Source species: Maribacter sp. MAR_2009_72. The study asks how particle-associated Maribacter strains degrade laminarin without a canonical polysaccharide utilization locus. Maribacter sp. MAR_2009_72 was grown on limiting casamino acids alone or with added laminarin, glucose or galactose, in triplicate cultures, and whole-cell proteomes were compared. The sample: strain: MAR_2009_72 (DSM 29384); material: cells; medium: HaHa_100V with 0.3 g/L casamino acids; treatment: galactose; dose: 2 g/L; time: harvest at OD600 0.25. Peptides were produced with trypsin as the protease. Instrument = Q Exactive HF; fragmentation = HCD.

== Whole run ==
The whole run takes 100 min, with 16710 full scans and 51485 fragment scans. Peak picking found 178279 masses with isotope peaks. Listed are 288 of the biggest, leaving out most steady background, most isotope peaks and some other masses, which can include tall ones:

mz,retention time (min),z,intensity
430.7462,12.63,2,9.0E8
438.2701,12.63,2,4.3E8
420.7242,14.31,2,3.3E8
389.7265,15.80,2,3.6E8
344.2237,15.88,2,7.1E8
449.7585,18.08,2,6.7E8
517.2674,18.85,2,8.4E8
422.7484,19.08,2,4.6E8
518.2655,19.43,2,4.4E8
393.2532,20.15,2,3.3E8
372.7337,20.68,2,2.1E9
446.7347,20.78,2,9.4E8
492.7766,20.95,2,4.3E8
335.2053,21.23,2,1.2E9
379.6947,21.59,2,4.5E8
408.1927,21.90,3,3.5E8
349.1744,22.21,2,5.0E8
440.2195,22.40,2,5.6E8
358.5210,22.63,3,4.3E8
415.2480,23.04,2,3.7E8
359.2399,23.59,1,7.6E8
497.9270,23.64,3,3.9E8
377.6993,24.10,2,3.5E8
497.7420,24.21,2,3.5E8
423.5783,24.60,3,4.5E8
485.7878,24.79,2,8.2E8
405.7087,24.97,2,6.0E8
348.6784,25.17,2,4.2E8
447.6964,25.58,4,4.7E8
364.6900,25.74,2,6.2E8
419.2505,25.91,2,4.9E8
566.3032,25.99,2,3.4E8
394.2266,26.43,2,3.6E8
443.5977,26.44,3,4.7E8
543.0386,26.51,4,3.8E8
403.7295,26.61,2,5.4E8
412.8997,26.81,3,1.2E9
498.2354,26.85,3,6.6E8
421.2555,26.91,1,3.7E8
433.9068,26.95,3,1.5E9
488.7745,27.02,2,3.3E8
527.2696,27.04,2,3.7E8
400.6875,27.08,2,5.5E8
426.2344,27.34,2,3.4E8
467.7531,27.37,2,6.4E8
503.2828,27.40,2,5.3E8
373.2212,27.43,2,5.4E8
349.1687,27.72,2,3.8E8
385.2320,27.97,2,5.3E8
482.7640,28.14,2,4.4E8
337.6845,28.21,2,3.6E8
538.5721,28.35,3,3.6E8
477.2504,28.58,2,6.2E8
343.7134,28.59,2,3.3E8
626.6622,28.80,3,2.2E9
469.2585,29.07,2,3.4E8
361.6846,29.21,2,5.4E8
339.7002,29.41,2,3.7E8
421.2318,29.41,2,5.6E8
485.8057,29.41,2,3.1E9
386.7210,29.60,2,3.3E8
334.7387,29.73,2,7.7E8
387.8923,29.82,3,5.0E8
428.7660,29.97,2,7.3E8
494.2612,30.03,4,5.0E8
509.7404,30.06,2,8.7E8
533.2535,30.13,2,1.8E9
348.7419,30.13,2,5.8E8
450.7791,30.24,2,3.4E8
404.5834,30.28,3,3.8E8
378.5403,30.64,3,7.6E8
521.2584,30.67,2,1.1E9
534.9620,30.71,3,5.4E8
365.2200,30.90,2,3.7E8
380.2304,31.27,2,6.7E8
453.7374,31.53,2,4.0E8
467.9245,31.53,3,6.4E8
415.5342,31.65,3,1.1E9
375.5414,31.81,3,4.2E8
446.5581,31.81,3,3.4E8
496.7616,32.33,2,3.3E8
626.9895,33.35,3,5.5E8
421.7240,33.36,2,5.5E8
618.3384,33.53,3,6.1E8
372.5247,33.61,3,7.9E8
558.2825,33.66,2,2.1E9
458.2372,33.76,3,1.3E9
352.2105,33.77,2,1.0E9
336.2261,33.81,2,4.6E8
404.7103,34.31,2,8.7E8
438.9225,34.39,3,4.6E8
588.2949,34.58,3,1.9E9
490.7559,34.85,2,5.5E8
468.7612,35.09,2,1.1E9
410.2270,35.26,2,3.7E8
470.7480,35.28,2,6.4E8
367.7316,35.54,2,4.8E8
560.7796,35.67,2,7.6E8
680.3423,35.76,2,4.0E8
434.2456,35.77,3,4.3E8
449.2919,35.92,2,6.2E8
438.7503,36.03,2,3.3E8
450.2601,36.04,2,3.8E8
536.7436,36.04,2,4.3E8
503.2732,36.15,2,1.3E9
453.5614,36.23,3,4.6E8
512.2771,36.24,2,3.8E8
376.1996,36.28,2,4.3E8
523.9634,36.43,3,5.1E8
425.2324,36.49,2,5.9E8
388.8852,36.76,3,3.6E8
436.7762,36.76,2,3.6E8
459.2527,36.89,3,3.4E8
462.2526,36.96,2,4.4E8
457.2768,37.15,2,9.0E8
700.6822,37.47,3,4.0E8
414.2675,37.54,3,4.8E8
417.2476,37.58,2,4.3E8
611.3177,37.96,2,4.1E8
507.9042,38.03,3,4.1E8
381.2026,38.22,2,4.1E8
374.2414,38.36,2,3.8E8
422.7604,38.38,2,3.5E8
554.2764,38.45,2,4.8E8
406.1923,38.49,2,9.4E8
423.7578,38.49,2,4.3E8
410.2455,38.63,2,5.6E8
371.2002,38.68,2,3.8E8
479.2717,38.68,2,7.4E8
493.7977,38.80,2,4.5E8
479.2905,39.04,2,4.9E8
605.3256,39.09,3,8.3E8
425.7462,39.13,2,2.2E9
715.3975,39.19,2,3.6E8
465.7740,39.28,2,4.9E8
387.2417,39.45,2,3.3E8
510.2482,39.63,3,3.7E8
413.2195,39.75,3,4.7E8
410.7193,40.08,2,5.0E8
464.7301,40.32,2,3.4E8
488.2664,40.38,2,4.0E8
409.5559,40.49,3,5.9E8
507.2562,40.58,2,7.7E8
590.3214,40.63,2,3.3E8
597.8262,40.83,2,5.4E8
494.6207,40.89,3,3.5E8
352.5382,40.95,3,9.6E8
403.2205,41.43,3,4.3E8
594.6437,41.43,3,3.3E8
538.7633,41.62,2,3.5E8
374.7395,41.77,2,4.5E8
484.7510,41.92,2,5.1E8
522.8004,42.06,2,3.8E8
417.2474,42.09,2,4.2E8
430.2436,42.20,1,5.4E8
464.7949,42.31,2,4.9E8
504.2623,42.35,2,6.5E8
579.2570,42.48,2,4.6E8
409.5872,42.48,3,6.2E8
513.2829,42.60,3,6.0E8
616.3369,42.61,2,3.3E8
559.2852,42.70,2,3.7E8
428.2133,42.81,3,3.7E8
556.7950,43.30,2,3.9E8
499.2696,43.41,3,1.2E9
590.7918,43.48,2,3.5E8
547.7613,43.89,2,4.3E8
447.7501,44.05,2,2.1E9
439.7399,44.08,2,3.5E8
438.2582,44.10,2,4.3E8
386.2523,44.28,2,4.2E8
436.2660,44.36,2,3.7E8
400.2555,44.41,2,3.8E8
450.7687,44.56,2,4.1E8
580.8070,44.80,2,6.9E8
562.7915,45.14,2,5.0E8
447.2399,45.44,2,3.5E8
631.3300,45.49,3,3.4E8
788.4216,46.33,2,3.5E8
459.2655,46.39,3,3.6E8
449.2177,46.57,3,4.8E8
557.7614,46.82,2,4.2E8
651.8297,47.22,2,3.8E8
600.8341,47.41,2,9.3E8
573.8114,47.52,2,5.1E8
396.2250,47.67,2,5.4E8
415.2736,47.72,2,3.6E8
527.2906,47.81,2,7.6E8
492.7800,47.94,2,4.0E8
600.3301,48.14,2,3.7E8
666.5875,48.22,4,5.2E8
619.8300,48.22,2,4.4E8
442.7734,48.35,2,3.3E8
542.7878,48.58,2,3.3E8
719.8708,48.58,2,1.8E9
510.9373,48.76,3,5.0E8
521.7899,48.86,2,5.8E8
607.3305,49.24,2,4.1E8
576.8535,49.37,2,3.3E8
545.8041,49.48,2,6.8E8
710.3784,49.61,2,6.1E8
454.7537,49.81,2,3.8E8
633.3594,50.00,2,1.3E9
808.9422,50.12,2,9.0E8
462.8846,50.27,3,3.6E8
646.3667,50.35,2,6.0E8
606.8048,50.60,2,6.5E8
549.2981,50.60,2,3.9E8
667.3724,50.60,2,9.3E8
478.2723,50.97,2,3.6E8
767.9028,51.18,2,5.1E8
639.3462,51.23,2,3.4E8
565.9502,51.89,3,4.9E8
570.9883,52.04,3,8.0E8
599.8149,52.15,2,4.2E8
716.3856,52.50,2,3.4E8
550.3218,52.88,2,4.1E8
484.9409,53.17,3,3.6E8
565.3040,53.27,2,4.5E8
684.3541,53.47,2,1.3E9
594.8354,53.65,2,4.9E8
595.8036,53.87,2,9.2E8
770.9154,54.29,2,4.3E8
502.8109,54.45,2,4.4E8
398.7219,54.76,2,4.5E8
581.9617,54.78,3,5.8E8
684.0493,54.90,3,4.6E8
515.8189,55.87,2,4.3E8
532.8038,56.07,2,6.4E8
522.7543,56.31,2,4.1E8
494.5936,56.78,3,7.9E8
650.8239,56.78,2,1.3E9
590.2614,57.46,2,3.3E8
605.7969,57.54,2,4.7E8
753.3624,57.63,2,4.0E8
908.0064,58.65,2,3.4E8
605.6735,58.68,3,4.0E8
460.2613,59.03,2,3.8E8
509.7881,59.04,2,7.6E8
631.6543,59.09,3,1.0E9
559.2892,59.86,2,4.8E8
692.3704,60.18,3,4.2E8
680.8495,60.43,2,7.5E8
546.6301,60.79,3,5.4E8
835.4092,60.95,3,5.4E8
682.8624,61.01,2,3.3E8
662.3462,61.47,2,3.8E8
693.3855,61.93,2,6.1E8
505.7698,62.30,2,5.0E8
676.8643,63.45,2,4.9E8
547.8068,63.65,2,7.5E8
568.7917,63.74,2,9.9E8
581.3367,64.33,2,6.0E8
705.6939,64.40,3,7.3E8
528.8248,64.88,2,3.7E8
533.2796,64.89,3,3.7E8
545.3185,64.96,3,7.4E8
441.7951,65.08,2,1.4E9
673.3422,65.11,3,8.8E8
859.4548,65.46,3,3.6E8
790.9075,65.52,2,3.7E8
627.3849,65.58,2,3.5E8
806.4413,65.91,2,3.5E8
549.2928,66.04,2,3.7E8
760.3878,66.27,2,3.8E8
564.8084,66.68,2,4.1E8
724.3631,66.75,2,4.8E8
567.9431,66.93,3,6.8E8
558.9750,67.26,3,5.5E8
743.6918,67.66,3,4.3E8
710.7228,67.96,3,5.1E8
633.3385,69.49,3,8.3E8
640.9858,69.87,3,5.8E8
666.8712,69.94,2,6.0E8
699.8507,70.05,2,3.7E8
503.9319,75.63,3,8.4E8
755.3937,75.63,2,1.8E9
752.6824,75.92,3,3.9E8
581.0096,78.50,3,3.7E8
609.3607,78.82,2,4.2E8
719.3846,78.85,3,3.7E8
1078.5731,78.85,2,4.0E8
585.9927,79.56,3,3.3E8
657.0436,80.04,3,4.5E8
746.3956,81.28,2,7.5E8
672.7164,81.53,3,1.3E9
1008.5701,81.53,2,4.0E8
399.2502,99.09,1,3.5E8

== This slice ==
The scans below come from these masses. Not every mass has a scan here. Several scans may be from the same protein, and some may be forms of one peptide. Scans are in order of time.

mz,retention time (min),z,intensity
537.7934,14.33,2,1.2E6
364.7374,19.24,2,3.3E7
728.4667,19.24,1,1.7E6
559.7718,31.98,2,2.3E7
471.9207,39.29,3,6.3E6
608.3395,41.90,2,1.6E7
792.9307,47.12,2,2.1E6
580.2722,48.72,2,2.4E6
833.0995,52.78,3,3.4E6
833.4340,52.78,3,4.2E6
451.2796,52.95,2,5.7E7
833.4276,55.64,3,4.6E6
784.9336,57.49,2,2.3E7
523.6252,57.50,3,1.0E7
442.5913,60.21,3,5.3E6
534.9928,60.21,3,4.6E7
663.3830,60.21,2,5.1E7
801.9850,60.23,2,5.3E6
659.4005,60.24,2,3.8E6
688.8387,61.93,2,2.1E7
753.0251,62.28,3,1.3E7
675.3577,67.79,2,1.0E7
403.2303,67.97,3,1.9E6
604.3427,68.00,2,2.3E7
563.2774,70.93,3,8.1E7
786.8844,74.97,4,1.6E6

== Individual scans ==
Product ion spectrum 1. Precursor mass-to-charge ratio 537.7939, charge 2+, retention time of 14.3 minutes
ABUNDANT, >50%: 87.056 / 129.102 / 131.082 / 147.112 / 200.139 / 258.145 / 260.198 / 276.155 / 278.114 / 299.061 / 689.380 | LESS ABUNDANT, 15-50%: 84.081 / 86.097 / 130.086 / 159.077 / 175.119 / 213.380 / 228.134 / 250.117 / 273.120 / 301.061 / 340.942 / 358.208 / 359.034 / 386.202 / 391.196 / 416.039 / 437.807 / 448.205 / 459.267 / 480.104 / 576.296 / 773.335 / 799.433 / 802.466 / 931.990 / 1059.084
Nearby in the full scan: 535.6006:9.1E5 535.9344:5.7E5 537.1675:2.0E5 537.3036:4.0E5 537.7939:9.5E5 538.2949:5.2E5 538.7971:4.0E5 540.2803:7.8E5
Candidate peptides:
1. SANIIKGDEK | 0.99
Peaks accounted for:
| m/z | ion |
|---|---|
| 84.081 | imm. K-17 |
| 86.097 | imm. L/I |
| 87.056 | imm. N |
| 129.102 | y1-18 |
| 130.086 | y1-17 |
| 131.082 | a2 |
| 147.112 | y1 |
| 159.077 | b2 |
| 200.139 | int(NI-28) |
| 228.134 | int(NI) |
| 258.145 | y2-18 |
| 273.120 | b3 |
| 276.155 | y2 |
| 358.208 | a4 |
| 386.202 | b4 |
| 448.205 | y4 |
| 576.296 | y5 |
| 689.380 | y6 |
| 799.433 | b8 |
| 802.466 | y7 |

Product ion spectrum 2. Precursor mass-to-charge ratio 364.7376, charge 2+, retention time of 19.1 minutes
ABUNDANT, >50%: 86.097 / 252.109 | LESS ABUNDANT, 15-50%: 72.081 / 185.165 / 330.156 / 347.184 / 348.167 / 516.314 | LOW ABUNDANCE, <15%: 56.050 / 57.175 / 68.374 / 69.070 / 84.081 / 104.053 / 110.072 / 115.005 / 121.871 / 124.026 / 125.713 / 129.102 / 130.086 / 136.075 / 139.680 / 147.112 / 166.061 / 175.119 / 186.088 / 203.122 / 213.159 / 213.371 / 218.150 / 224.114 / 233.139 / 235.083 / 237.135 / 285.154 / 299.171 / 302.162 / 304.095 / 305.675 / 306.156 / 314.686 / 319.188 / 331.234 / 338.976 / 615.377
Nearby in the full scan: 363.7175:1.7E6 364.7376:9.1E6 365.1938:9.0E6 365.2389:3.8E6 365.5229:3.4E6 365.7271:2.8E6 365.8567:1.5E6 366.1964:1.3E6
Candidate peptides:
1. IVGQLAK | 0.95
Peaks accounted for:
| m/z | ion |
|---|---|
| 72.081 | imm. V |
| 84.081 | imm. K-17 |
| 86.097 | imm. L/I |
| 129.102 | y1-18 |
| 130.086 | y1-17 |
| 147.112 | y1 |
| 185.165 | a2 |
| 186.088 | int(GQ) |
| 213.159 | b2 |
| 218.150 | y2 |
| 285.154 | int(VGQ) |
| 299.171 | int(GQL) |
| 331.234 | y3 |
| 516.314 | y5 |
| 615.377 | y6 |

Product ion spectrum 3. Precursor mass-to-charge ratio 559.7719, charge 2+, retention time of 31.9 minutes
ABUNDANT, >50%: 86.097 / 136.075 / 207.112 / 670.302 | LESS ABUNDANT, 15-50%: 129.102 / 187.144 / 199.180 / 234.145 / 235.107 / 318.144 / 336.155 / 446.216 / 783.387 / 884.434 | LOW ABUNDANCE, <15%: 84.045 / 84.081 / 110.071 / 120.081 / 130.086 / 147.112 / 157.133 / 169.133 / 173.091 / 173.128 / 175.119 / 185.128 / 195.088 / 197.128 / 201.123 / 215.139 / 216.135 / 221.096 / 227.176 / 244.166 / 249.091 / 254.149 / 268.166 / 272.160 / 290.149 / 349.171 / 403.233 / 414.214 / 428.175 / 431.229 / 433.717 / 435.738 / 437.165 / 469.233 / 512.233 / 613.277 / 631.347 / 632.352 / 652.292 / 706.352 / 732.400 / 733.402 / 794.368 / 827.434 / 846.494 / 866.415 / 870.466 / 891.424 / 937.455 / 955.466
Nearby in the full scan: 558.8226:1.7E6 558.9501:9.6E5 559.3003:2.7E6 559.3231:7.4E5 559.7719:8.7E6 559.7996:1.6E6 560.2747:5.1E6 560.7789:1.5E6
Candidate peptides:
1. YATLGTYDSK | 0.99
Peaks accounted for:
| m/z | ion |
|---|---|
| 84.081 | imm. K-17 |
| 86.097 | imm. L/I |
| 129.102 | y1-18 |
| 130.086 | y1-17 |
| 136.075 | imm. Y |
| 147.112 | y1 |
| 173.091 | int(AT) |
| 187.144 | int(TL-28) |
| 197.128 | int(TL-18) |
| 207.112 | a2 |
| 215.139 | int(TL) |
| 216.135 | y2-18 |
| 234.145 | y2 |
| 235.107 | b2 |
| 254.149 | int(TLG-18) |
| 272.160 | int(TLG) |
| 318.144 | b3-18 |
| 336.155 | b3 |
| 349.171 | y3 |
| 431.229 | b4-18 |
| 433.717 | y8-18^2+ |
| 437.165 | int(GTYD) |
| 469.233 | y9-18^2+ |
| 512.233 | y4 |
| 613.277 | y5 |
| 652.292 | y6-18 |
| 670.302 | y6 |
| 783.387 | y7 |
| 866.415 | y8-18 |
| 884.434 | y8 |
| 937.455 | y9-18 |
| 955.466 | y9 |

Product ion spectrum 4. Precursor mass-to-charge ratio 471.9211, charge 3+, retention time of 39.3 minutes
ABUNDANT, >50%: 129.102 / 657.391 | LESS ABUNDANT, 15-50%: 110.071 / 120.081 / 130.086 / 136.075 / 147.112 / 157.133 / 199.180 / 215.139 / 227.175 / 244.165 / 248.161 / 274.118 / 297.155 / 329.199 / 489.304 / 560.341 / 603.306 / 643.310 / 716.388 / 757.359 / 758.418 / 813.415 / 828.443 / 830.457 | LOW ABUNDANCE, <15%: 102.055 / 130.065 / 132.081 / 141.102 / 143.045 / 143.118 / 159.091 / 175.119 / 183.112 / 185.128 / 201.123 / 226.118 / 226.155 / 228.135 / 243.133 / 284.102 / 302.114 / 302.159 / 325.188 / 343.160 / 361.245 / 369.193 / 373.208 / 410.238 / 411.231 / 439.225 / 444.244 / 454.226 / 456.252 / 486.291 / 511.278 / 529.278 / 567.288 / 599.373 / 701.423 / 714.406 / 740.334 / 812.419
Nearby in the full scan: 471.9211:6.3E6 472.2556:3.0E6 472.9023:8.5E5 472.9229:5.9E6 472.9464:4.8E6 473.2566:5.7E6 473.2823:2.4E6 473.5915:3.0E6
Candidate peptides:
1. DWKVNNPAQLTK | 0.99
Peaks accounted for:
| m/z | ion |
|---|---|
| 129.102 | y1-18 |
| 130.086 | y1-17 |
| 147.112 | y1 |
| 159.091 | imm. W |
| 248.161 | y2 |
| 274.118 | a2 |
| 284.102 | b2-18 |
| 297.155 | int(PAQ) |
| 302.114 | b2 |
| 329.199 | y6^2+ |
| 361.245 | y3 |
| 410.238 | int(PAQL) |
| 454.226 | b8-18^2+ |
| 489.304 | y4 |
| 529.278 | b4 |
| 560.341 | y5 |
| 657.391 | y6 |
| 740.334 | b6-17 |
| 757.359 | b6 |

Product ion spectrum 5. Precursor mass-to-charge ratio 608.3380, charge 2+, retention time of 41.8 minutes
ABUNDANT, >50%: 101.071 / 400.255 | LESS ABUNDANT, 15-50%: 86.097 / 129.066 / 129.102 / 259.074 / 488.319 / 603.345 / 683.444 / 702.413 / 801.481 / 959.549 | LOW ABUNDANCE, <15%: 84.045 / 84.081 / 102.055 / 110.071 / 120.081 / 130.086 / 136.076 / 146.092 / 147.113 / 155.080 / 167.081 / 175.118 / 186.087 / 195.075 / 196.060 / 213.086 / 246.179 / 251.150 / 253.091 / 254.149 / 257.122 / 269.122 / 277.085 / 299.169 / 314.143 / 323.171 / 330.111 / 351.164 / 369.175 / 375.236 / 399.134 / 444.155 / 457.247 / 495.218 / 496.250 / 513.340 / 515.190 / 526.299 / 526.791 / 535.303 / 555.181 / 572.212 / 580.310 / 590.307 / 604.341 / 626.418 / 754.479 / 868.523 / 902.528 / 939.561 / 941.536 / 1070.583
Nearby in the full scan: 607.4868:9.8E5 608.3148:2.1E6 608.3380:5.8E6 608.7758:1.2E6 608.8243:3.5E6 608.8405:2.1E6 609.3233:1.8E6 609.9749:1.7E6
Candidate peptides:
1. GAQGTVVDLTVR | 0.99
Peaks accounted for:
| m/z | ion |
|---|---|
| 84.045 | imm. Q-17 |
| 86.097 | imm. L/I |
| 101.071 | a2 |
| 129.066 | b2 |
| 175.118 | y1 |
| 257.122 | b3 |
| 314.143 | b4 |
| 375.236 | y3 |
| 488.319 | y4 |
| 496.250 | b6-18 |
| 535.303 | y10-18^2+ |
| 603.345 | y5 |
| 702.413 | y6 |
| 801.481 | y7 |
| 902.528 | y8 |
| 941.536 | y9-18 |
| 959.549 | y9 |
| 1070.583 | y10-17 |
Apparently also in the isolation window: EM[Oxidation]ANAGLIPGVK, charge 2, m/z 608.32; its peaks: y1 147.113, y2 246.179, b2 277.085, y4 400.255, y5 513.340, y6 626.418, y7 683.444, y8 754.479, y9 868.523, y10 939.561

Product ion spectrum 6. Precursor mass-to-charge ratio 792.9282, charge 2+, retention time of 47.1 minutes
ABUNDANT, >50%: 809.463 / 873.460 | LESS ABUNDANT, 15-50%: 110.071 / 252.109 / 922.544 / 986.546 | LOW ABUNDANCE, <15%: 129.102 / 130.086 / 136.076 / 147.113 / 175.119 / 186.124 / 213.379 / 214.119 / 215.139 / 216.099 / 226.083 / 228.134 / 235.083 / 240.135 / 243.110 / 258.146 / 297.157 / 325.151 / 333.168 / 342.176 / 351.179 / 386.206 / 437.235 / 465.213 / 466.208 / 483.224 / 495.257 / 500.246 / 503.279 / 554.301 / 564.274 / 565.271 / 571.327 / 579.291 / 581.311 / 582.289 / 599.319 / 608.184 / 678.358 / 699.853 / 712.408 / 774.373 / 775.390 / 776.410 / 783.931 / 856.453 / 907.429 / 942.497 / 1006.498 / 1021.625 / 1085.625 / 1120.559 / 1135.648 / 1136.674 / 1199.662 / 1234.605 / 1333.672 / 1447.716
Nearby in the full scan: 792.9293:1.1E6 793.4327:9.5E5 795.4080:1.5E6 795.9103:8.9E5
Candidate peptides:
1. GTVQNVIPLNNM[Oxidation]LR | 0.99
Peaks accounted for:
| m/z | ion |
|---|---|
| 175.119 | y1 |
| 186.124 | int(NV-28) |
| 214.119 | int(NV) |
| 228.134 | int(VQ) |
| 240.135 | b3-18 |
| 243.110 | int(QN) |
| 258.146 | b3 |
| 342.176 | int(VQN) |
| 386.206 | b4 |
| 437.235 | y7^2+ |
| 483.224 | b5-17 |
| 500.246 | b5 |
| 571.327 | a6 |
| 581.311 | b6-18 |
| 582.289 | b6-17 |
| 599.319 | b6 |
| 712.408 | b7 |
| 776.410 | y6 |
| 783.931 | precursor-18^2+ |
| 809.463 | b8 |
| 873.460 | y7 |
| 922.544 | b9 |
| 986.546 | y8 |
| 1021.625 | y9-64 |
| 1085.625 | y9 |
| 1199.662 | y10 |

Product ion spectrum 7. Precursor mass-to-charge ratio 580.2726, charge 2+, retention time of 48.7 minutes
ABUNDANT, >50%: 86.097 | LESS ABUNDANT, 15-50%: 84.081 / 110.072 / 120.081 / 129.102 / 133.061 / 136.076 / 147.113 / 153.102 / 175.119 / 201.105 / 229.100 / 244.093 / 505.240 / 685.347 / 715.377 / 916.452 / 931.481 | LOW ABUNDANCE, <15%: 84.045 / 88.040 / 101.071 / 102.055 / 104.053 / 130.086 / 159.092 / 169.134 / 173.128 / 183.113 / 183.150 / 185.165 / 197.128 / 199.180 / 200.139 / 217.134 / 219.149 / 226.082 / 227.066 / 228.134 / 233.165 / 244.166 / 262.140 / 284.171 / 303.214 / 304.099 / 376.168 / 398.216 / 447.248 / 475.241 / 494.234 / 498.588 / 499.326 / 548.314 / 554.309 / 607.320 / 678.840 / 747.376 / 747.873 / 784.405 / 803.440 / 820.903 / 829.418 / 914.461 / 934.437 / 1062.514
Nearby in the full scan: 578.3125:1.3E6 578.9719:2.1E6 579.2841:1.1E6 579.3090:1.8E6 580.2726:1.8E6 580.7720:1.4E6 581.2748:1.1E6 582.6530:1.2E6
Candidate peptides:
1. DQSNPLGWDK | 0.99
Peaks accounted for:
| m/z | ion |
|---|---|
| 84.045 | imm. Q-17 |
| 84.081 | imm. K-17 |
| 86.097 | imm. L/I |
| 88.040 | a1 |
| 101.071 | imm. Q |
| 129.102 | y1-18 |
| 130.086 | y1-17 |
| 147.113 | y1 |
| 159.092 | imm. W |
| 226.082 | b2-18 |
| 227.066 | b2-17 |
| 244.093 | b2 |
| 262.140 | y2 |
| 505.240 | y4 |
| 715.377 | y6 |
| 829.418 | y7 |
| 916.452 | y8 |

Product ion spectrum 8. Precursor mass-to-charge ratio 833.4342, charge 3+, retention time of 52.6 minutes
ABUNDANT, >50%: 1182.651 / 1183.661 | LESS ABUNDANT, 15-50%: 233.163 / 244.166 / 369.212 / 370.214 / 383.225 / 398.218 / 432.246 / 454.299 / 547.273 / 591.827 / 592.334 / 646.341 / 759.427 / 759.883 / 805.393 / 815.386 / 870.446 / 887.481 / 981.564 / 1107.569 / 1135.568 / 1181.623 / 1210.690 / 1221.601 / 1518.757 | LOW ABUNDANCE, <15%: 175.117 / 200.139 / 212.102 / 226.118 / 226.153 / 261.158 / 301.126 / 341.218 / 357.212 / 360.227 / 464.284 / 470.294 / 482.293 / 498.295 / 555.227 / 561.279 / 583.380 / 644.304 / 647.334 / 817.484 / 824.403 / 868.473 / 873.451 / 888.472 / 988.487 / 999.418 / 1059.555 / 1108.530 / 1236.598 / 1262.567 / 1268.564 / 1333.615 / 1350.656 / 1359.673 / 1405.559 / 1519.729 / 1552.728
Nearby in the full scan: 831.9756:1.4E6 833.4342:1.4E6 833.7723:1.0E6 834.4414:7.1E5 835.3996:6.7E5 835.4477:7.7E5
Candidate peptides:
1. IKDILYAQTTENGYQLVDSTPK via the M+1 peak | 0.98
Peaks accounted for:
| m/z | ion |
|---|---|
| 226.153 | y2-18 |
| 244.166 | y2 |
| 341.218 | int(QLV) |
| 357.212 | b3 |
| 432.246 | y4 |
| 470.294 | b4 |
| 547.273 | y5 |
| 583.380 | b5 |
| 646.341 | y6 |
| 759.427 | y7 |
| 817.484 | b7 |
| 870.446 | y8-17 |
| 887.481 | y8 |
| 1107.569 | y10 |
| 1221.601 | y11 |
| 1333.615 | y12-17 |
| 1350.656 | y12 |

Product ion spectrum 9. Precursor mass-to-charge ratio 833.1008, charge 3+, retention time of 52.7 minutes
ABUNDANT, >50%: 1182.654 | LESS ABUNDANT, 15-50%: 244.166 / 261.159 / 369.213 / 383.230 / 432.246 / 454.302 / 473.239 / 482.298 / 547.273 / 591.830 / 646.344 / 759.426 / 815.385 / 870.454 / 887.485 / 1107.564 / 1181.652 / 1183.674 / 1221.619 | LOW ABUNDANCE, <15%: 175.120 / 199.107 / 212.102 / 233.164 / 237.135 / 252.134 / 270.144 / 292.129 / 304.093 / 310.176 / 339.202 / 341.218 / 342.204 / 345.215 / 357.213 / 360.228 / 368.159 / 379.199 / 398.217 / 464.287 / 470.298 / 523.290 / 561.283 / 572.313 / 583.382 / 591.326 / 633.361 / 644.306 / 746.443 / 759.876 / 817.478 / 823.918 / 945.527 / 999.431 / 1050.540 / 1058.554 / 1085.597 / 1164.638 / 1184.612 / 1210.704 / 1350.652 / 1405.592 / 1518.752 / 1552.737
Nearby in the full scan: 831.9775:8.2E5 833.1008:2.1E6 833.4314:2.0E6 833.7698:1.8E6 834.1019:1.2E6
Candidate peptides:
1. IKDILYAQTTENGYQLVDSTPK | 0.99
Peaks accounted for:
| m/z | ion |
|---|---|
| 244.166 | y2 |
| 339.202 | b3-18 |
| 341.218 | int(QLV) |
| 342.204 | int(DIL) |
| 345.215 | y3 |
| 357.213 | b3 |
| 432.246 | y4 |
| 470.298 | b4 |
| 547.273 | y5 |
| 583.382 | b5 |
| 646.344 | y6 |
| 746.443 | b6 |
| 759.426 | y7 |
| 817.478 | b7 |
| 870.454 | y8-17 |
| 887.485 | y8 |
| 945.527 | b8 |
| 1050.540 | y9 |
| 1107.564 | y10 |
| 1221.619 | y11 |
| 1350.652 | y12 |
| 1552.737 | y14 |

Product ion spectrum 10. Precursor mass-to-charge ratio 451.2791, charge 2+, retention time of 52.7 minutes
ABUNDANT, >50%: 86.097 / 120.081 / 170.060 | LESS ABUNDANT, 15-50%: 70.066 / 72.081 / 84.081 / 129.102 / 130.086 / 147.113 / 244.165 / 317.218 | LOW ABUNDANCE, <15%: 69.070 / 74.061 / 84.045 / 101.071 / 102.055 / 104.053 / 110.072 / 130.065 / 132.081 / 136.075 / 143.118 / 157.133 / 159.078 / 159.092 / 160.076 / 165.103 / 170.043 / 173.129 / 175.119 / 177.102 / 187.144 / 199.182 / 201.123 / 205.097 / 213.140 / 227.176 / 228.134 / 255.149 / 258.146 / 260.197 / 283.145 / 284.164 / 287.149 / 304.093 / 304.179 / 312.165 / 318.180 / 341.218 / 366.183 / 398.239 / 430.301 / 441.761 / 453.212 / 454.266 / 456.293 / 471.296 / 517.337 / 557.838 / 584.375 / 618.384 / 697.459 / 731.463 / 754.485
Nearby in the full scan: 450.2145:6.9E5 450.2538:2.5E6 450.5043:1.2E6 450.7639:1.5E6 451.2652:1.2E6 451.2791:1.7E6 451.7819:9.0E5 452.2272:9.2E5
Candidate peptides:
1. FGIINLPK | 0.99
Peaks accounted for:
| m/z | ion |
|---|---|
| 70.066 | imm. P |
| 84.081 | imm. K-17 |
| 86.097 | imm. L/I |
| 120.081 | imm. F |
| 129.102 | y1-18 |
| 130.086 | y1-17 |
| 147.113 | y1 |
| 177.102 | a2 |
| 199.182 | int(II-28) |
| 205.097 | b2 |
| 227.176 | int(II) |
| 228.134 | int(IN) |
| 244.165 | y2 |
| 318.180 | b3 |
| 341.218 | int(IIN) |
| 398.239 | int(GIIN) |
| 454.266 | y4-17 |
| 471.296 | y4 |
| 584.375 | y5 |
| 697.459 | y6 |
| 754.485 | y7 |

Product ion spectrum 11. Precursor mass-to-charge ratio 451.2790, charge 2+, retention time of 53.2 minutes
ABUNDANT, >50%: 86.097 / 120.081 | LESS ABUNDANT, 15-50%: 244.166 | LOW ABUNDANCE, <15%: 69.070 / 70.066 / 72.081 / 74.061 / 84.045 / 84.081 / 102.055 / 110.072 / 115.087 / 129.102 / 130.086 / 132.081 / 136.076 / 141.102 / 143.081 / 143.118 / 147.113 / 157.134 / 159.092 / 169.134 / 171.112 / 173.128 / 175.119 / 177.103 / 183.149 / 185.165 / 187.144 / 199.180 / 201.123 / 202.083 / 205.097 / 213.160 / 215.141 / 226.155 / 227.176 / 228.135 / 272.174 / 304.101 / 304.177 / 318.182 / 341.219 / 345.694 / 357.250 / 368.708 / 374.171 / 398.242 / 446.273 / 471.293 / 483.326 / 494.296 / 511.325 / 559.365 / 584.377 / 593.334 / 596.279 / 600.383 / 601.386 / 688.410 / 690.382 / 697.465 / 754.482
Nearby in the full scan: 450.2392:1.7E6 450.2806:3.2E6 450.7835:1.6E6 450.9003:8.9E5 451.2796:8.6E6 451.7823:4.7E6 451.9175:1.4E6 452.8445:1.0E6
The same precursor as scan 10. Shared peaks include scan 10's b2, b3, y1, y2, y4, y5, y6 and y7.
Candidate peptides:
1. FGIINLPK | 0.99
Peaks accounted for:
| m/z | ion |
|---|---|
| 70.066 | imm. P |
| 84.081 | imm. K-17 |
| 86.097 | imm. L/I |
| 120.081 | imm. F |
| 129.102 | y1-18 |
| 130.086 | y1-17 |
| 143.118 | int(GI-28) |
| 147.113 | y1 |
| 171.112 | int(GI) |
| 177.103 | a2 |
| 199.180 | int(II-28) |
| 205.097 | b2 |
| 226.155 | y2-18 |
| 227.176 | int(II) |
| 228.135 | int(IN) |
| 244.166 | y2 |
| 318.182 | b3 |
| 341.219 | int(IIN) |
| 357.250 | y3 |
| 398.242 | int(GIIN) |
| 471.293 | y4 |
| 584.377 | y5 |
| 697.465 | y6 |
| 754.482 | y7 |

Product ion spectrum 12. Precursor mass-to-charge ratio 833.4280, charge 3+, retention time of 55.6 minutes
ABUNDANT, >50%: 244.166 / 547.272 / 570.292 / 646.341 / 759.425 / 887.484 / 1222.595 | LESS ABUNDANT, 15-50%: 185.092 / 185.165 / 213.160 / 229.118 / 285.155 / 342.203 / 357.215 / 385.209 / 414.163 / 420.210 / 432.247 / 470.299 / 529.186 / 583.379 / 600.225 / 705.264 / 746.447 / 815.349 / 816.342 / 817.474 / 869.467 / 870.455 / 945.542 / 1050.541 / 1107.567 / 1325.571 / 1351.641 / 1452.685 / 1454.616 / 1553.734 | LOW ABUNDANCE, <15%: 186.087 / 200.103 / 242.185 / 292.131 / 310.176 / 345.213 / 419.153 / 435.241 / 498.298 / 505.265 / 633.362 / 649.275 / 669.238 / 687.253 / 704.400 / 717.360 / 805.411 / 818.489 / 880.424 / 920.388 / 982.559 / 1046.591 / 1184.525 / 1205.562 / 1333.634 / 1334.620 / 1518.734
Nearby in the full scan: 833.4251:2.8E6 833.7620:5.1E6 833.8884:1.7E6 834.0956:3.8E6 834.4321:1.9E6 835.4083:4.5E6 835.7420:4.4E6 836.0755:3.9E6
Relative to scan 9, the neutral mass is about 0.98 Da heavier. The peaks in common include that scan's y3, y4, y5, y6, y7, y8, y9 and y10. Moved by the same mass: scan 9's y11 to 1222.595, y12 to 1351.641, y14 to 1553.734.
Candidate peptides:
1. IKDILYAQTTEN[Deamidated]GYQLVDSTPK | 0.99
Peaks accounted for:
| m/z | ion |
|---|---|
| 185.165 | int(LV-28) |
| 200.103 | int(AQ) |
| 213.160 | int(LV) |
| 229.118 | int(DI) |
| 242.185 | b2 |
| 244.166 | y2 |
| 292.131 | int(YQ) |
| 342.203 | int(DIL) |
| 345.213 | y3 |
| 357.215 | b3 |
| 432.247 | y4 |
| 435.241 | y8-18^2+ |
| 470.299 | b4 |
| 505.265 | int(DILY) |
| 547.272 | y5 |
| 583.379 | b5 |
| 646.341 | y6 |
| 746.447 | b6 |
| 759.425 | y7 |
| 817.474 | b7 |
| 869.467 | y8-18 |
| 870.455 | y8-17 |
| 887.484 | y8 |
| 945.542 | b8 |
| 1046.591 | b9 |
| 1050.541 | y9 |
| 1107.567 | y10 |
| 1205.562 | y11-17 |
| 1222.595 | y11 |
| 1333.634 | y12-18 |
| 1334.620 | y12-17 |
| 1351.641 | y12 |
| 1452.685 | y13 |
| 1553.734 | y14 |

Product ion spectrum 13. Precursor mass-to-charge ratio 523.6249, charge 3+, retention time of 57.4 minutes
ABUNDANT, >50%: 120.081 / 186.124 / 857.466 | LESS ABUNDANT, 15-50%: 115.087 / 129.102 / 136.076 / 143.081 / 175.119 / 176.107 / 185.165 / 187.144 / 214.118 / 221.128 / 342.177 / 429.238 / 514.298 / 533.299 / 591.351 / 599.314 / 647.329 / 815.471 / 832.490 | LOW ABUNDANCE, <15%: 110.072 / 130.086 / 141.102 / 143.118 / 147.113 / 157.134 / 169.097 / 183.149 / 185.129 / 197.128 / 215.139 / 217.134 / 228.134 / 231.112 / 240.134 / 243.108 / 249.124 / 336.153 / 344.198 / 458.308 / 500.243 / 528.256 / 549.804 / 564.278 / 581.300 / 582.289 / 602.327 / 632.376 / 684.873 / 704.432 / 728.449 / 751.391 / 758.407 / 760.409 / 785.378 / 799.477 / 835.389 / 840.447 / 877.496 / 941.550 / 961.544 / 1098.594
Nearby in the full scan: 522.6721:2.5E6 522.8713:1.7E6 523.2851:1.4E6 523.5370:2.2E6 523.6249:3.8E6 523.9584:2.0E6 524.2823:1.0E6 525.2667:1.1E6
Compared with scan 6, the neutral mass is about 15.99 Da lighter. Shared peaks include that scan's b5, b6 and y1. Moved by the same mass, divided by the ion's charge: scan 6's y6 to 760.409, y7 to 857.466, y7^2+ to 429.238.
Candidate peptides:
1. GTVQNVIPLNNMLR | 0.90
Peaks accounted for:
| m/z | ion |
|---|---|
| 175.119 | y1 |
| 240.134 | b3-18 |
| 342.177 | int(VQN) |
| 429.238 | y7^2+ |
| 500.243 | b5 |
| 581.300 | b6-18 |
| 582.289 | b6-17 |
| 599.314 | b6 |
| 647.329 | y5 |
| 760.409 | y6 |
| 840.447 | y7-17 |
| 857.466 | y7 |

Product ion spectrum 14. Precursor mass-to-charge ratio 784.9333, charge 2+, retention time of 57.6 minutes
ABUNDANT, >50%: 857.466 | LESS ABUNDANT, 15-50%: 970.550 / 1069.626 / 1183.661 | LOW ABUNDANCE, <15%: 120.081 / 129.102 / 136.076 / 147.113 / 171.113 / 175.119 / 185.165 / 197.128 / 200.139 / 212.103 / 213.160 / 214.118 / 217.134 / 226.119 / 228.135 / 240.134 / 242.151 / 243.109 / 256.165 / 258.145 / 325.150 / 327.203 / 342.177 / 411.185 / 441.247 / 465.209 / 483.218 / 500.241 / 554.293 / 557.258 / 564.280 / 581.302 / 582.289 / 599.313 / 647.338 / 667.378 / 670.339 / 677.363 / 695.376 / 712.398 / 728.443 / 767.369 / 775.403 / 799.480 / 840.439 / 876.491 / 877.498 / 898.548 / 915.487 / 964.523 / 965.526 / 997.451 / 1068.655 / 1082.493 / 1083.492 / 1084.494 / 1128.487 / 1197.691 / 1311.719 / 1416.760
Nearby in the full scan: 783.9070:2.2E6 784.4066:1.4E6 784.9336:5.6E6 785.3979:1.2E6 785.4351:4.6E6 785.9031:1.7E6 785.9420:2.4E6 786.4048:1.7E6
Same neutral mass as scan 13, at another charge and at about the same time. Shared peaks include that scan's b5, b6, y1 and y7.
Candidate peptides:
1. GTVQNVIPLNNMLR | 0.99
Peaks accounted for:
| m/z | ion |
|---|---|
| 175.119 | y1 |
| 185.165 | int(VI-28) |
| 200.139 | int(VQ-28) |
| 213.160 | int(VI) |
| 214.118 | int(NV) |
| 228.135 | int(VQ) |
| 240.134 | b3-18 |
| 243.109 | int(QN) |
| 258.145 | b3 |
| 327.203 | int(NVI) |
| 342.177 | int(VQN) |
| 441.247 | int(VQNV) |
| 483.218 | b5-17 |
| 500.241 | b5 |
| 581.302 | b6-18 |
| 582.289 | b6-17 |
| 599.313 | b6 |
| 695.376 | b7-17 |
| 712.398 | b7 |
| 840.439 | y7-17 |
| 857.466 | y7 |
| 970.550 | y8 |
| 1069.626 | y9 |
| 1183.661 | y10 |
| 1311.719 | y11 |

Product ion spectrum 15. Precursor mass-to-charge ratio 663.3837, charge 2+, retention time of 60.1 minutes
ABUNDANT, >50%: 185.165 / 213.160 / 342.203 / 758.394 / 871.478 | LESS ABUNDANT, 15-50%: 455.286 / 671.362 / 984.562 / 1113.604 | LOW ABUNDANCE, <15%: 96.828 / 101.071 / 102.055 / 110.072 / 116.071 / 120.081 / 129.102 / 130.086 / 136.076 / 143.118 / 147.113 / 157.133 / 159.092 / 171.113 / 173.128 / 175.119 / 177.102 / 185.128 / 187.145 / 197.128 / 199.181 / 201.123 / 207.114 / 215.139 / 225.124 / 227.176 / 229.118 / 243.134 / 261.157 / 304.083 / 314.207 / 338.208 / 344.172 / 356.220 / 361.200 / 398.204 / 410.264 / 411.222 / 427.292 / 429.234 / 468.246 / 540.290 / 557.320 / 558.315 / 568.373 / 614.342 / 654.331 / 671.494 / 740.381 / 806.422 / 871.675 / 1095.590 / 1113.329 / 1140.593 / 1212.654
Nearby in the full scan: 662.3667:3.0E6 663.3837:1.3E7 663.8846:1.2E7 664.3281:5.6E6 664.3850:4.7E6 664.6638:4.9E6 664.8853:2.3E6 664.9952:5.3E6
Candidate peptides:
1. IVEIISGGPVWR | 0.99
Peaks accounted for:
| m/z | ion |
|---|---|
| 102.055 | imm. E |
| 159.092 | imm. W |
| 173.128 | int(IS-28) |
| 175.119 | y1 |
| 185.165 | a2 |
| 197.128 | int(PV) |
| 199.181 | int(II-28) |
| 201.123 | int(IS) |
| 213.160 | b2 |
| 215.139 | int(EI-28) |
| 225.124 | int(EI-18) |
| 227.176 | int(II) |
| 229.118 | int(VE) |
| 243.134 | int(EI) |
| 314.207 | a3 |
| 338.208 | int(EII-18) |
| 342.203 | b3 |
| 344.172 | y2-17 |
| 356.220 | int(EII) |
| 361.200 | y2 |
| 427.292 | a4 |
| 455.286 | b4 |
| 540.290 | y4-17 |
| 557.320 | y4 |
| 568.373 | b5 |
| 614.342 | y5 |
| 654.331 | y6-17 |
| 671.362 | y6 |
| 740.381 | y7-18 |
| 758.394 | y7 |
| 871.478 | y8 |
| 984.562 | y9 |
| 1095.590 | y10-18 |
| 1113.604 | y10 |

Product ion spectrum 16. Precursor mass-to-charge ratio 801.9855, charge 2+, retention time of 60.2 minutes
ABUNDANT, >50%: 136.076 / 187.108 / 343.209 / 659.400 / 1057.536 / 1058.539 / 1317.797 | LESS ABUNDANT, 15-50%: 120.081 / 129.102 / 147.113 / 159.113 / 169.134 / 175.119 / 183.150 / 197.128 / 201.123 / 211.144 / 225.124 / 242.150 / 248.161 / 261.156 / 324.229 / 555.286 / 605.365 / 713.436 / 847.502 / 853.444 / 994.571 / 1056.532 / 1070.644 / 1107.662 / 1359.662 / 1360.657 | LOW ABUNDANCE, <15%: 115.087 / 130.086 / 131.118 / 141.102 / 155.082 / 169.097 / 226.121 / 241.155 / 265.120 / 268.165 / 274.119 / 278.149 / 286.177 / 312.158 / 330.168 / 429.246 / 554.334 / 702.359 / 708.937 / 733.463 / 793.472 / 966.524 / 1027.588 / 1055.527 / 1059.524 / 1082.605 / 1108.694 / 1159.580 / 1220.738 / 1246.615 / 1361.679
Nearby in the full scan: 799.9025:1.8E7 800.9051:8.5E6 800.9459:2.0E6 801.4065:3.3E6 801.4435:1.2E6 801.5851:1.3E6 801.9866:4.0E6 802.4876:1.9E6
Candidate peptides:
1. SVVPLLFNKPFITK | 0.99
Peaks accounted for:
| m/z | ion |
|---|---|
| 120.081 | imm. F |
| 129.102 | y1-18 |
| 130.086 | y1-17 |
| 147.113 | y1 |
| 159.113 | a2 |
| 169.097 | b2-18 |
| 187.108 | b2 |
| 248.161 | y2 |
| 268.165 | b3-18 |
| 286.177 | b3 |
| 324.229 | int(PLL) |
| 554.334 | y9^2+ |
| 605.365 | y5 |
| 659.400 | y11^2+ |
| 708.937 | y12^2+ |
| 713.436 | int(PLLFNK) |
| 733.463 | y6 |
| 793.472 | precursor-17^2+ |
| 847.502 | y7 |
| 994.571 | y8 |
| 1107.662 | y9 |
| 1220.738 | y10 |
| 1317.797 | y11 |

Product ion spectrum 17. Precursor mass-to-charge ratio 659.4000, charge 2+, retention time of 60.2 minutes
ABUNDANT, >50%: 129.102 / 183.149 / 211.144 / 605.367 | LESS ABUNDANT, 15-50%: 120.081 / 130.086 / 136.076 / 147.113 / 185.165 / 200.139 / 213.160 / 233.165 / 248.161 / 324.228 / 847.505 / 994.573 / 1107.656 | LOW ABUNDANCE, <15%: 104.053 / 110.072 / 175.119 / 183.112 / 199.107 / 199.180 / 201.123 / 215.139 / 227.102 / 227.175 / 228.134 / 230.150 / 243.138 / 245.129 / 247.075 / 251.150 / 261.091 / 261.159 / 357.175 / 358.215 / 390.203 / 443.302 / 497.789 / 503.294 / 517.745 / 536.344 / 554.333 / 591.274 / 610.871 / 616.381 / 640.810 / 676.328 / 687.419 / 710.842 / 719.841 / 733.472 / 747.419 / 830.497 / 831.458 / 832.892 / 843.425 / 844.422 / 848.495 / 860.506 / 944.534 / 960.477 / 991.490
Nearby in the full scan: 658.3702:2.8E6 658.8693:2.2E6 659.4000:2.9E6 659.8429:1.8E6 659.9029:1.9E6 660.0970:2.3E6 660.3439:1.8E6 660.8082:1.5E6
Relative to scan 16, the neutral mass is about 285.17 Da lighter. Recurring here: that scan's y1, y2, y5, y7, y8, y9 and y9^2+.
Candidate peptides:
1. PLLFNKPFITK | 0.99
Peaks accounted for:
| m/z | ion |
|---|---|
| 120.081 | imm. F |
| 129.102 | y1-18 |
| 130.086 | y1-17 |
| 147.113 | y1 |
| 183.149 | a2 |
| 199.180 | int(LL-28) |
| 211.144 | b2 |
| 215.139 | int(IT) |
| 227.175 | int(LL) |
| 230.150 | y2-18 |
| 233.165 | int(LF-28) |
| 245.129 | int(PF) |
| 248.161 | y2 |
| 261.159 | int(LF) |
| 324.228 | b3 |
| 358.215 | int(PFI) |
| 497.789 | y8^2+ |
| 554.333 | y9^2+ |
| 605.367 | y5 |
| 610.871 | y10^2+ |
| 847.505 | y7 |
| 994.573 | y8 |
| 1107.656 | y9 |

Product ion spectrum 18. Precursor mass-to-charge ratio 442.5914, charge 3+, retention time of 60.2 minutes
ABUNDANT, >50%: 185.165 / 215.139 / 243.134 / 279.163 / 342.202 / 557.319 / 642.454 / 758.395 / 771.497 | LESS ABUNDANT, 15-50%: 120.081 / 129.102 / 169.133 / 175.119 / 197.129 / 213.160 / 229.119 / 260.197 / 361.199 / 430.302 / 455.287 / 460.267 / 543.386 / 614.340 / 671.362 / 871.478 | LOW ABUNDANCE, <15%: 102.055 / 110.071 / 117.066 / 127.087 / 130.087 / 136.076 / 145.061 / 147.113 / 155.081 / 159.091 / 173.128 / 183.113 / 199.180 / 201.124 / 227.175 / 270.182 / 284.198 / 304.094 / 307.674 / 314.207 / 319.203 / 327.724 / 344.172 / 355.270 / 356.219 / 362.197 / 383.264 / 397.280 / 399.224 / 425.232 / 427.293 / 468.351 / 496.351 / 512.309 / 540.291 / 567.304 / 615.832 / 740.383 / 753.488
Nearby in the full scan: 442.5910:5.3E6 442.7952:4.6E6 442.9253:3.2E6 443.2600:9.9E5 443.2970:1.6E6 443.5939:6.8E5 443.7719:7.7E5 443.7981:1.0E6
The same neutral mass as scan 15, in a different charge state and at about the same time. Shared peaks include scan 15's b4, y1, y2, y4, y5, y6, y7 and y8.
Candidate peptides:
1. IVEIISGGPVWR | 0.99
Peaks accounted for:
| m/z | ion |
|---|---|
| 102.055 | imm. E |
| 117.066 | int(SG-28) |
| 127.087 | int(GP-28) |
| 145.061 | int(SG) |
| 155.081 | int(GP) |
| 159.091 | imm. W |
| 169.133 | int(PV-28) |
| 173.128 | int(IS-28) |
| 175.119 | y1 |
| 183.113 | int(IS-18) |
| 185.165 | a2 |
| 197.129 | int(PV) |
| 199.180 | int(II-28) |
| 201.124 | int(IS) |
| 213.160 | b2 |
| 227.175 | int(II) |
| 229.119 | int(VE) |
| 279.163 | y4^2+ |
| 307.674 | y5^2+ |
| 314.207 | a3 |
| 342.202 | b3 |
| 344.172 | y2-17 |
| 356.219 | int(EII) |
| 361.199 | y2 |
| 427.293 | a4 |
| 455.287 | b4 |
| 460.267 | y3 |
| 540.291 | y4-17 |
| 557.319 | y4 |
| 614.340 | y5 |
| 671.362 | y6 |
| 740.383 | y7-18 |
| 758.395 | y7 |
| 871.478 | y8 |
Apparently also in the isolation window: IEVLGLLK, charge 2, m/z 442.79; its peaks: y1 147.113, b2 243.134, y2 260.197, y4 430.302, b5 512.309, y5 543.386, y6 642.454, y7 771.497

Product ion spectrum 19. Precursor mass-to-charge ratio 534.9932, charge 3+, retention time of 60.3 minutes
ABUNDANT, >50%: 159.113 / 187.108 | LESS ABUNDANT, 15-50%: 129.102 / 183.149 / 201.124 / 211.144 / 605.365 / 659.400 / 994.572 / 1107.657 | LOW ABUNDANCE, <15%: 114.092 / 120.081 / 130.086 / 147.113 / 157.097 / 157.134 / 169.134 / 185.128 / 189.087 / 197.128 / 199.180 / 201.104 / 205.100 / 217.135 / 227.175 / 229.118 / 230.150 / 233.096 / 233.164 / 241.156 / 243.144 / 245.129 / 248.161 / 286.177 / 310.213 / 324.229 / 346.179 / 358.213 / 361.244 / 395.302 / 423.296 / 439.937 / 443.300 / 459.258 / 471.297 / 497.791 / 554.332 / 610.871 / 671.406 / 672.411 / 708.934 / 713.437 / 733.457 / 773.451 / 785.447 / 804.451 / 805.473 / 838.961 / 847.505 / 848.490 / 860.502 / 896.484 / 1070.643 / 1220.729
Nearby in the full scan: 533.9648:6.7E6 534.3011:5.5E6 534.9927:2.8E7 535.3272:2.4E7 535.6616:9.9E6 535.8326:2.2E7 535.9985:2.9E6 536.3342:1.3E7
Same neutral mass as scan 16, in a different charge state and at about the same time. Shared peaks include that scan's y6, y7, y8, y9, y9^2+, y10, y11^2+ and y12^2+.
Candidate peptides:
1. SVVPLLFNKPFITK | 0.99
Peaks accounted for:
| m/z | ion |
|---|---|
| 120.081 | imm. F |
| 129.102 | y1-18 |
| 130.086 | y1-17 |
| 147.113 | y1 |
| 159.113 | a2 |
| 169.134 | int(VP-28) |
| 183.149 | int(PL-28) |
| 187.108 | b2 |
| 197.128 | int(VP) |
| 199.180 | int(LL-28) |
| 211.144 | int(PL) |
| 217.135 | int(PF-28) |
| 227.175 | int(LL) |
| 230.150 | y2-18 |
| 243.144 | int(NK) |
| 245.129 | int(PF) |
| 248.161 | y2 |
| 286.177 | b3 |
| 310.213 | int(VPL) |
| 324.229 | int(PLL) |
| 358.213 | int(PFI) |
| 361.244 | y3 |
| 423.296 | int(VPLL) |
| 439.937 | y11^3+ |
| 459.258 | int(PFIT) |
| 471.297 | int(PLLF) |
| 497.791 | y8^2+ |
| 554.332 | y9^2+ |
| 605.365 | y5 |
| 610.871 | y10^2+ |
| 659.400 | y11^2+ |
| 708.934 | y12^2+ |
| 713.437 | int(PLLFNK) |
| 733.457 | y6 |
| 847.505 | y7 |
| 994.572 | y8 |
| 1107.657 | y9 |
| 1220.729 | y10 |

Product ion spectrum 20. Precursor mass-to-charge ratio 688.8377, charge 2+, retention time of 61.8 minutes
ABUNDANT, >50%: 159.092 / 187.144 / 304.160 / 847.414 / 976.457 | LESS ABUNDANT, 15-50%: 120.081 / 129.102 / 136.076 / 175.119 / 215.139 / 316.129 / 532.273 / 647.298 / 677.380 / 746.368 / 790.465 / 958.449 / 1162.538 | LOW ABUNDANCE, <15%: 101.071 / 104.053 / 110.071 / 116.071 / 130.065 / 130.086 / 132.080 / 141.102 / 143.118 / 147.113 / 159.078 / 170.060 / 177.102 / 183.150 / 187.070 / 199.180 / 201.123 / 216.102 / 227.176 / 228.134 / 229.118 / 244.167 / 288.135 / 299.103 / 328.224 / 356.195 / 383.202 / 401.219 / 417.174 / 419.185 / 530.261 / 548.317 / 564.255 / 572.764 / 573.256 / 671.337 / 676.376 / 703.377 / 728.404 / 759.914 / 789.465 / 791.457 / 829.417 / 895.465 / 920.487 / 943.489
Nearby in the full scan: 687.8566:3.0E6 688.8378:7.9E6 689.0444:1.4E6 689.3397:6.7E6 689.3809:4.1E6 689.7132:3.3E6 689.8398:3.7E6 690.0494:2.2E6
Candidate peptides:
1. TLWETVDLDER | 0.99
Peaks accounted for:
| m/z | ion |
|---|---|
| 159.092 | imm. W |
| 175.119 | y1 |
| 187.144 | a2 |
| 201.123 | int(TV) |
| 215.139 | b2 |
| 229.118 | int(DL) |
| 288.135 | int(WE-28) |
| 304.160 | y2 |
| 316.129 | int(WE) |
| 401.219 | b3 |
| 417.174 | int(WET) |
| 419.185 | y3 |
| 530.261 | b4 |
| 532.273 | y4 |
| 572.764 | y9-18^2+ |
| 573.256 | y9-17^2+ |
| 647.298 | y5 |
| 746.368 | y6 |
| 847.414 | y7 |
| 958.449 | y8-18 |
| 976.457 | y8 |
| 1162.538 | y9 |

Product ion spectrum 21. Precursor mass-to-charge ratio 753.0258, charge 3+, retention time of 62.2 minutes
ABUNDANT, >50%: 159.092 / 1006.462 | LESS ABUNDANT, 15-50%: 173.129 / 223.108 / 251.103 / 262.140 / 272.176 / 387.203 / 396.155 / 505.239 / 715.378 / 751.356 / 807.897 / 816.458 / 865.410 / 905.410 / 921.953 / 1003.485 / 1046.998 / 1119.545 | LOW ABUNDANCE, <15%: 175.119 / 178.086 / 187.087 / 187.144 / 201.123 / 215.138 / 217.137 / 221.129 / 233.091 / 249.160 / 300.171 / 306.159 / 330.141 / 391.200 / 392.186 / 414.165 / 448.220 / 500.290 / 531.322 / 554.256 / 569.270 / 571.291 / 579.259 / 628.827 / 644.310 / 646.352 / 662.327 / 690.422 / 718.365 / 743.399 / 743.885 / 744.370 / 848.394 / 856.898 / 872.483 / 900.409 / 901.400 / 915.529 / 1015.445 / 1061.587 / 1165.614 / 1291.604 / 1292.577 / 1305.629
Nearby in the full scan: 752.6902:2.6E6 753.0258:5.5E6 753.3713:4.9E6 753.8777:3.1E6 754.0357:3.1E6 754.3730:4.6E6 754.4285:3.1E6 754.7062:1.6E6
Candidate peptides:
1. YSYIDLGERDQSNPLGWDK via the M+1 peak | 0.99
Peaks accounted for:
| m/z | ion |
|---|---|
| 159.092 | imm. W |
| 223.108 | a2 |
| 233.091 | b2-18 |
| 251.103 | b2 |
| 262.140 | y2 |
| 330.141 | int(QSN) |
| 396.155 | b3-18 |
| 414.165 | b3 |
| 448.220 | y3 |
| 505.239 | y4 |
| 569.270 | int(PLGWD) |
| 715.378 | y6 |
| 751.356 | y13^2+ |
| 807.897 | y14^2+ |
| 856.898 | y15-17^2+ |
| 865.410 | y15^2+ |
| 921.953 | y16^2+ |
| 1003.485 | y17^2+ |
| 1046.998 | y18^2+ |

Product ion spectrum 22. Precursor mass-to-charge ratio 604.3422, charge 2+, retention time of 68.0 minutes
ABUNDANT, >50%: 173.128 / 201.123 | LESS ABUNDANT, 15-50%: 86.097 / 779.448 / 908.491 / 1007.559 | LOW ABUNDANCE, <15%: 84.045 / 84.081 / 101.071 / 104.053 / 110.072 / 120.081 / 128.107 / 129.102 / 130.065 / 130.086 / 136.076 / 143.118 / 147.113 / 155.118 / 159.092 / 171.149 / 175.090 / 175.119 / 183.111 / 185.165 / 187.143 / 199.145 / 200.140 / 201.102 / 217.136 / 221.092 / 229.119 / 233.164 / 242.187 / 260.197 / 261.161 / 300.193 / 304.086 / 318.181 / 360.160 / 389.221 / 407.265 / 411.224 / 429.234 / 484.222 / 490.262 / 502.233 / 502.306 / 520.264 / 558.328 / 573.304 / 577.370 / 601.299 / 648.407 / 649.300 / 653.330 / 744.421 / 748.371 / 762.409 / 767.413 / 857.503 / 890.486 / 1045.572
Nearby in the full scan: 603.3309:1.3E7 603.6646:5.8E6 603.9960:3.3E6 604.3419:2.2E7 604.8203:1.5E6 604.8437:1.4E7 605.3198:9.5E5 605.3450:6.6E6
Candidate peptides:
1. TVVEMAGLFIK | 0.99
Peaks accounted for:
| m/z | ion |
|---|---|
| 84.045 | imm. E-18 |
| 84.081 | imm. K-17 |
| 86.097 | imm. L/I |
| 104.053 | imm. M |
| 120.081 | imm. F |
| 129.102 | y1-18 |
| 130.086 | y1-17 |
| 147.113 | y1 |
| 171.149 | int(VV-28) |
| 173.128 | a2 |
| 183.111 | b2-18 |
| 199.145 | int(VV) |
| 201.123 | b2 |
| 229.119 | int(VE) |
| 233.164 | int(LF-28) |
| 242.187 | y2-18 |
| 260.197 | y2 |
| 261.161 | int(LF) |
| 300.193 | b3 |
| 318.181 | int(GLF) |
| 360.160 | int(VEM) |
| 389.221 | int(AGLF) |
| 407.265 | y3 |
| 411.224 | b4-18 |
| 429.234 | b4 |
| 577.370 | y5 |
| 648.407 | y6 |
| 779.448 | y7 |
| 890.486 | y8-18 |
| 908.491 | y8 |
| 1007.559 | y9 |

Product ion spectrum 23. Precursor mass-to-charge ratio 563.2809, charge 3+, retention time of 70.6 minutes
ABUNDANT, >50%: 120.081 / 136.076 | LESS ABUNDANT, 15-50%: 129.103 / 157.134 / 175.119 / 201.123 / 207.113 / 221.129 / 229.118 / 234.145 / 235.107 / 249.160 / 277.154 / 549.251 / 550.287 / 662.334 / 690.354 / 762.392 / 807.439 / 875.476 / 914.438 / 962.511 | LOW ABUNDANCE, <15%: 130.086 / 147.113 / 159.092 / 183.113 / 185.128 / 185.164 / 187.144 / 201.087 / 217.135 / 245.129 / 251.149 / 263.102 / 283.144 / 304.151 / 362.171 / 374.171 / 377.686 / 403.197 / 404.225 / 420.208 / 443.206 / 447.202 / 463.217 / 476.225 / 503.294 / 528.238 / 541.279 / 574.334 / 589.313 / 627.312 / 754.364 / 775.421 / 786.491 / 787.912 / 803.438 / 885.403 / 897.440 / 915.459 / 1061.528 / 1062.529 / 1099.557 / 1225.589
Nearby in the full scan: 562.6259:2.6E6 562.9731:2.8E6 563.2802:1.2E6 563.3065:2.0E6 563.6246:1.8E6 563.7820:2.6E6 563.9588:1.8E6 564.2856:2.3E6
Candidate peptides:
1. HRPTDFMLTLWDR | 0.90
Peaks accounted for:
| m/z | ion |
|---|---|
| 120.081 | imm. F |
| 159.092 | imm. W |
| 175.119 | y1 |
| 304.151 | b5^2+ |
| 377.686 | b6^2+ |
| 443.206 | b7^2+ |
| 476.225 | y3 |
| 541.279 | y8^2+ |
| 589.313 | y4 |
| 690.354 | y5 |
| 754.364 | b6 |
| 803.438 | y6 |
| 885.403 | b7 |
Apparently also in the isolation window: WNQILGAMILEGESK, charge 3, m/z 563.63; its peaks: y1 147.113, y2 234.145, y4 420.208, y5 549.251, y6 662.334, y7 775.421

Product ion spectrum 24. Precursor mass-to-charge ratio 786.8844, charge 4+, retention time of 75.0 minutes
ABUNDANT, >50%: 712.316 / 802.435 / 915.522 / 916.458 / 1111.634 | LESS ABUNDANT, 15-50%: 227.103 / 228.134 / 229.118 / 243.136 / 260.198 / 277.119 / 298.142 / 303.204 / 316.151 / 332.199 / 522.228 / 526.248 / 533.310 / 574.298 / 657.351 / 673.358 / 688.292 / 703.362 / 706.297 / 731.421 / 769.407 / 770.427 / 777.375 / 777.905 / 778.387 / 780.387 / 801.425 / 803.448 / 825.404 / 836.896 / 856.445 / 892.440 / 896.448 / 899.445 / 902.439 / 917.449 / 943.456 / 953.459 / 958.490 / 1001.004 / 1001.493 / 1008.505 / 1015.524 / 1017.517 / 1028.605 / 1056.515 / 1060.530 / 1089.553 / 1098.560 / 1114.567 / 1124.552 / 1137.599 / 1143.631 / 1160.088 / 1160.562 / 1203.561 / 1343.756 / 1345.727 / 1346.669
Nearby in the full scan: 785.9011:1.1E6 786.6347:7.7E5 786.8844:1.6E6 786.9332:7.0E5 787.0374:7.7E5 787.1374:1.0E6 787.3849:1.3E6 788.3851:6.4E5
Candidate peptides: no peptide assigned

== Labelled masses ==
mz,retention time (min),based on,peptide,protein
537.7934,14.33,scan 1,SANIIKGDEK,a variant or close relative of Carboxyl-terminal processing protease (A0A1H4JZH9)
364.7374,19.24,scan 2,IVGQLAK,dolichyl-phosphate beta-glucosyltransferase (A0A1H4PSU6)
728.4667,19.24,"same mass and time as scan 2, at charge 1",IVGQLAK,dolichyl-phosphate beta-glucosyltransferase (A0A1H4PSU6)
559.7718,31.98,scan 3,YATLGTYDSK,Carboxyl-terminal processing protease (A0A1H4JZH9)
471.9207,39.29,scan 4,DWKVNNPAQLTK,-
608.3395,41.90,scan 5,GAQGTVVDLTVR,Carboxyl-terminal processing protease (A0A1H4JZH9)
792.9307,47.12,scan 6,GTVQNVIPLNNM[Oxidation]LR,Carboxyl-terminal processing protease (A0A1H4JZH9)
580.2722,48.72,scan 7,DQSNPLGWDK,Carboxyl-terminal processing protease (A0A1H4JZH9)
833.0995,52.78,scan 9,IKDILYAQTTENGYQLVDSTPK,-
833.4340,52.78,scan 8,IKDILYAQTTENGYQLVDSTPK via the M+1 peak,-
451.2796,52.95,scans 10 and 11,FGIINLPK,Carboxyl-terminal processing protease (A0A1H4JZH9)
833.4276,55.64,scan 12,IKDILYAQTTEN[Deamidated]GYQLVDSTPK,-
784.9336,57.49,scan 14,GTVQNVIPLNNMLR,Carboxyl-terminal processing protease (A0A1H4JZH9)
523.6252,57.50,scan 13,GTVQNVIPLNNMLR,Carboxyl-terminal processing protease (A0A1H4JZH9)
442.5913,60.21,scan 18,IVEIISGGPVWR,Carboxyl-terminal processing protease (A0A1H4JZH9)
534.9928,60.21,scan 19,SVVPLLFNKPFITK,dolichyl-phosphate beta-glucosyltransferase (A0A1H4PSU6)
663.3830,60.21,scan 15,IVEIISGGPVWR,Carboxyl-terminal processing protease (A0A1H4JZH9)
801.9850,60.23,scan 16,SVVPLLFNKPFITK,dolichyl-phosphate beta-glucosyltransferase (A0A1H4PSU6)
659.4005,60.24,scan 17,PLLFNKPFITK,dolichyl-phosphate beta-glucosyltransferase (A0A1H4PSU6)
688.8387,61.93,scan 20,TLWETVDLDER,-
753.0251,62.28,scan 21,YSYIDLGERDQSNPLGWDK via the M+1 peak,Carboxyl-terminal processing protease (A0A1H4JZH9)
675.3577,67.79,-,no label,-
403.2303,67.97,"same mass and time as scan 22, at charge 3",TVVEMAGLFIK,Carboxyl-terminal processing protease (A0A1H4JZH9)
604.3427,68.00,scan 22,TVVEMAGLFIK,Carboxyl-terminal processing protease (A0A1H4JZH9)
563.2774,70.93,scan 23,HRPTDFMLTLWDR,-
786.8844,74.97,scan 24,no label,-

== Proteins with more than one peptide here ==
- Scans 1, 3, 5, 6, 7, 10, 11, 13, 14, 15, 18, 21 and 22: 9 peptides of Carboxyl-terminal processing protease (SAMN05192540_0650, A0A1H4JZH9, Maribacter dokdonensis) or of its close relatives.
- Scans 2, 16, 17 and 19: 3 peptides of dolichyl-phosphate beta-glucosyltransferase (SAMN05192540_2362, A0A1H4PSU6, Maribacter dokdonensis). These scans cover residues 306-319 and 367-373 of its 379 residues.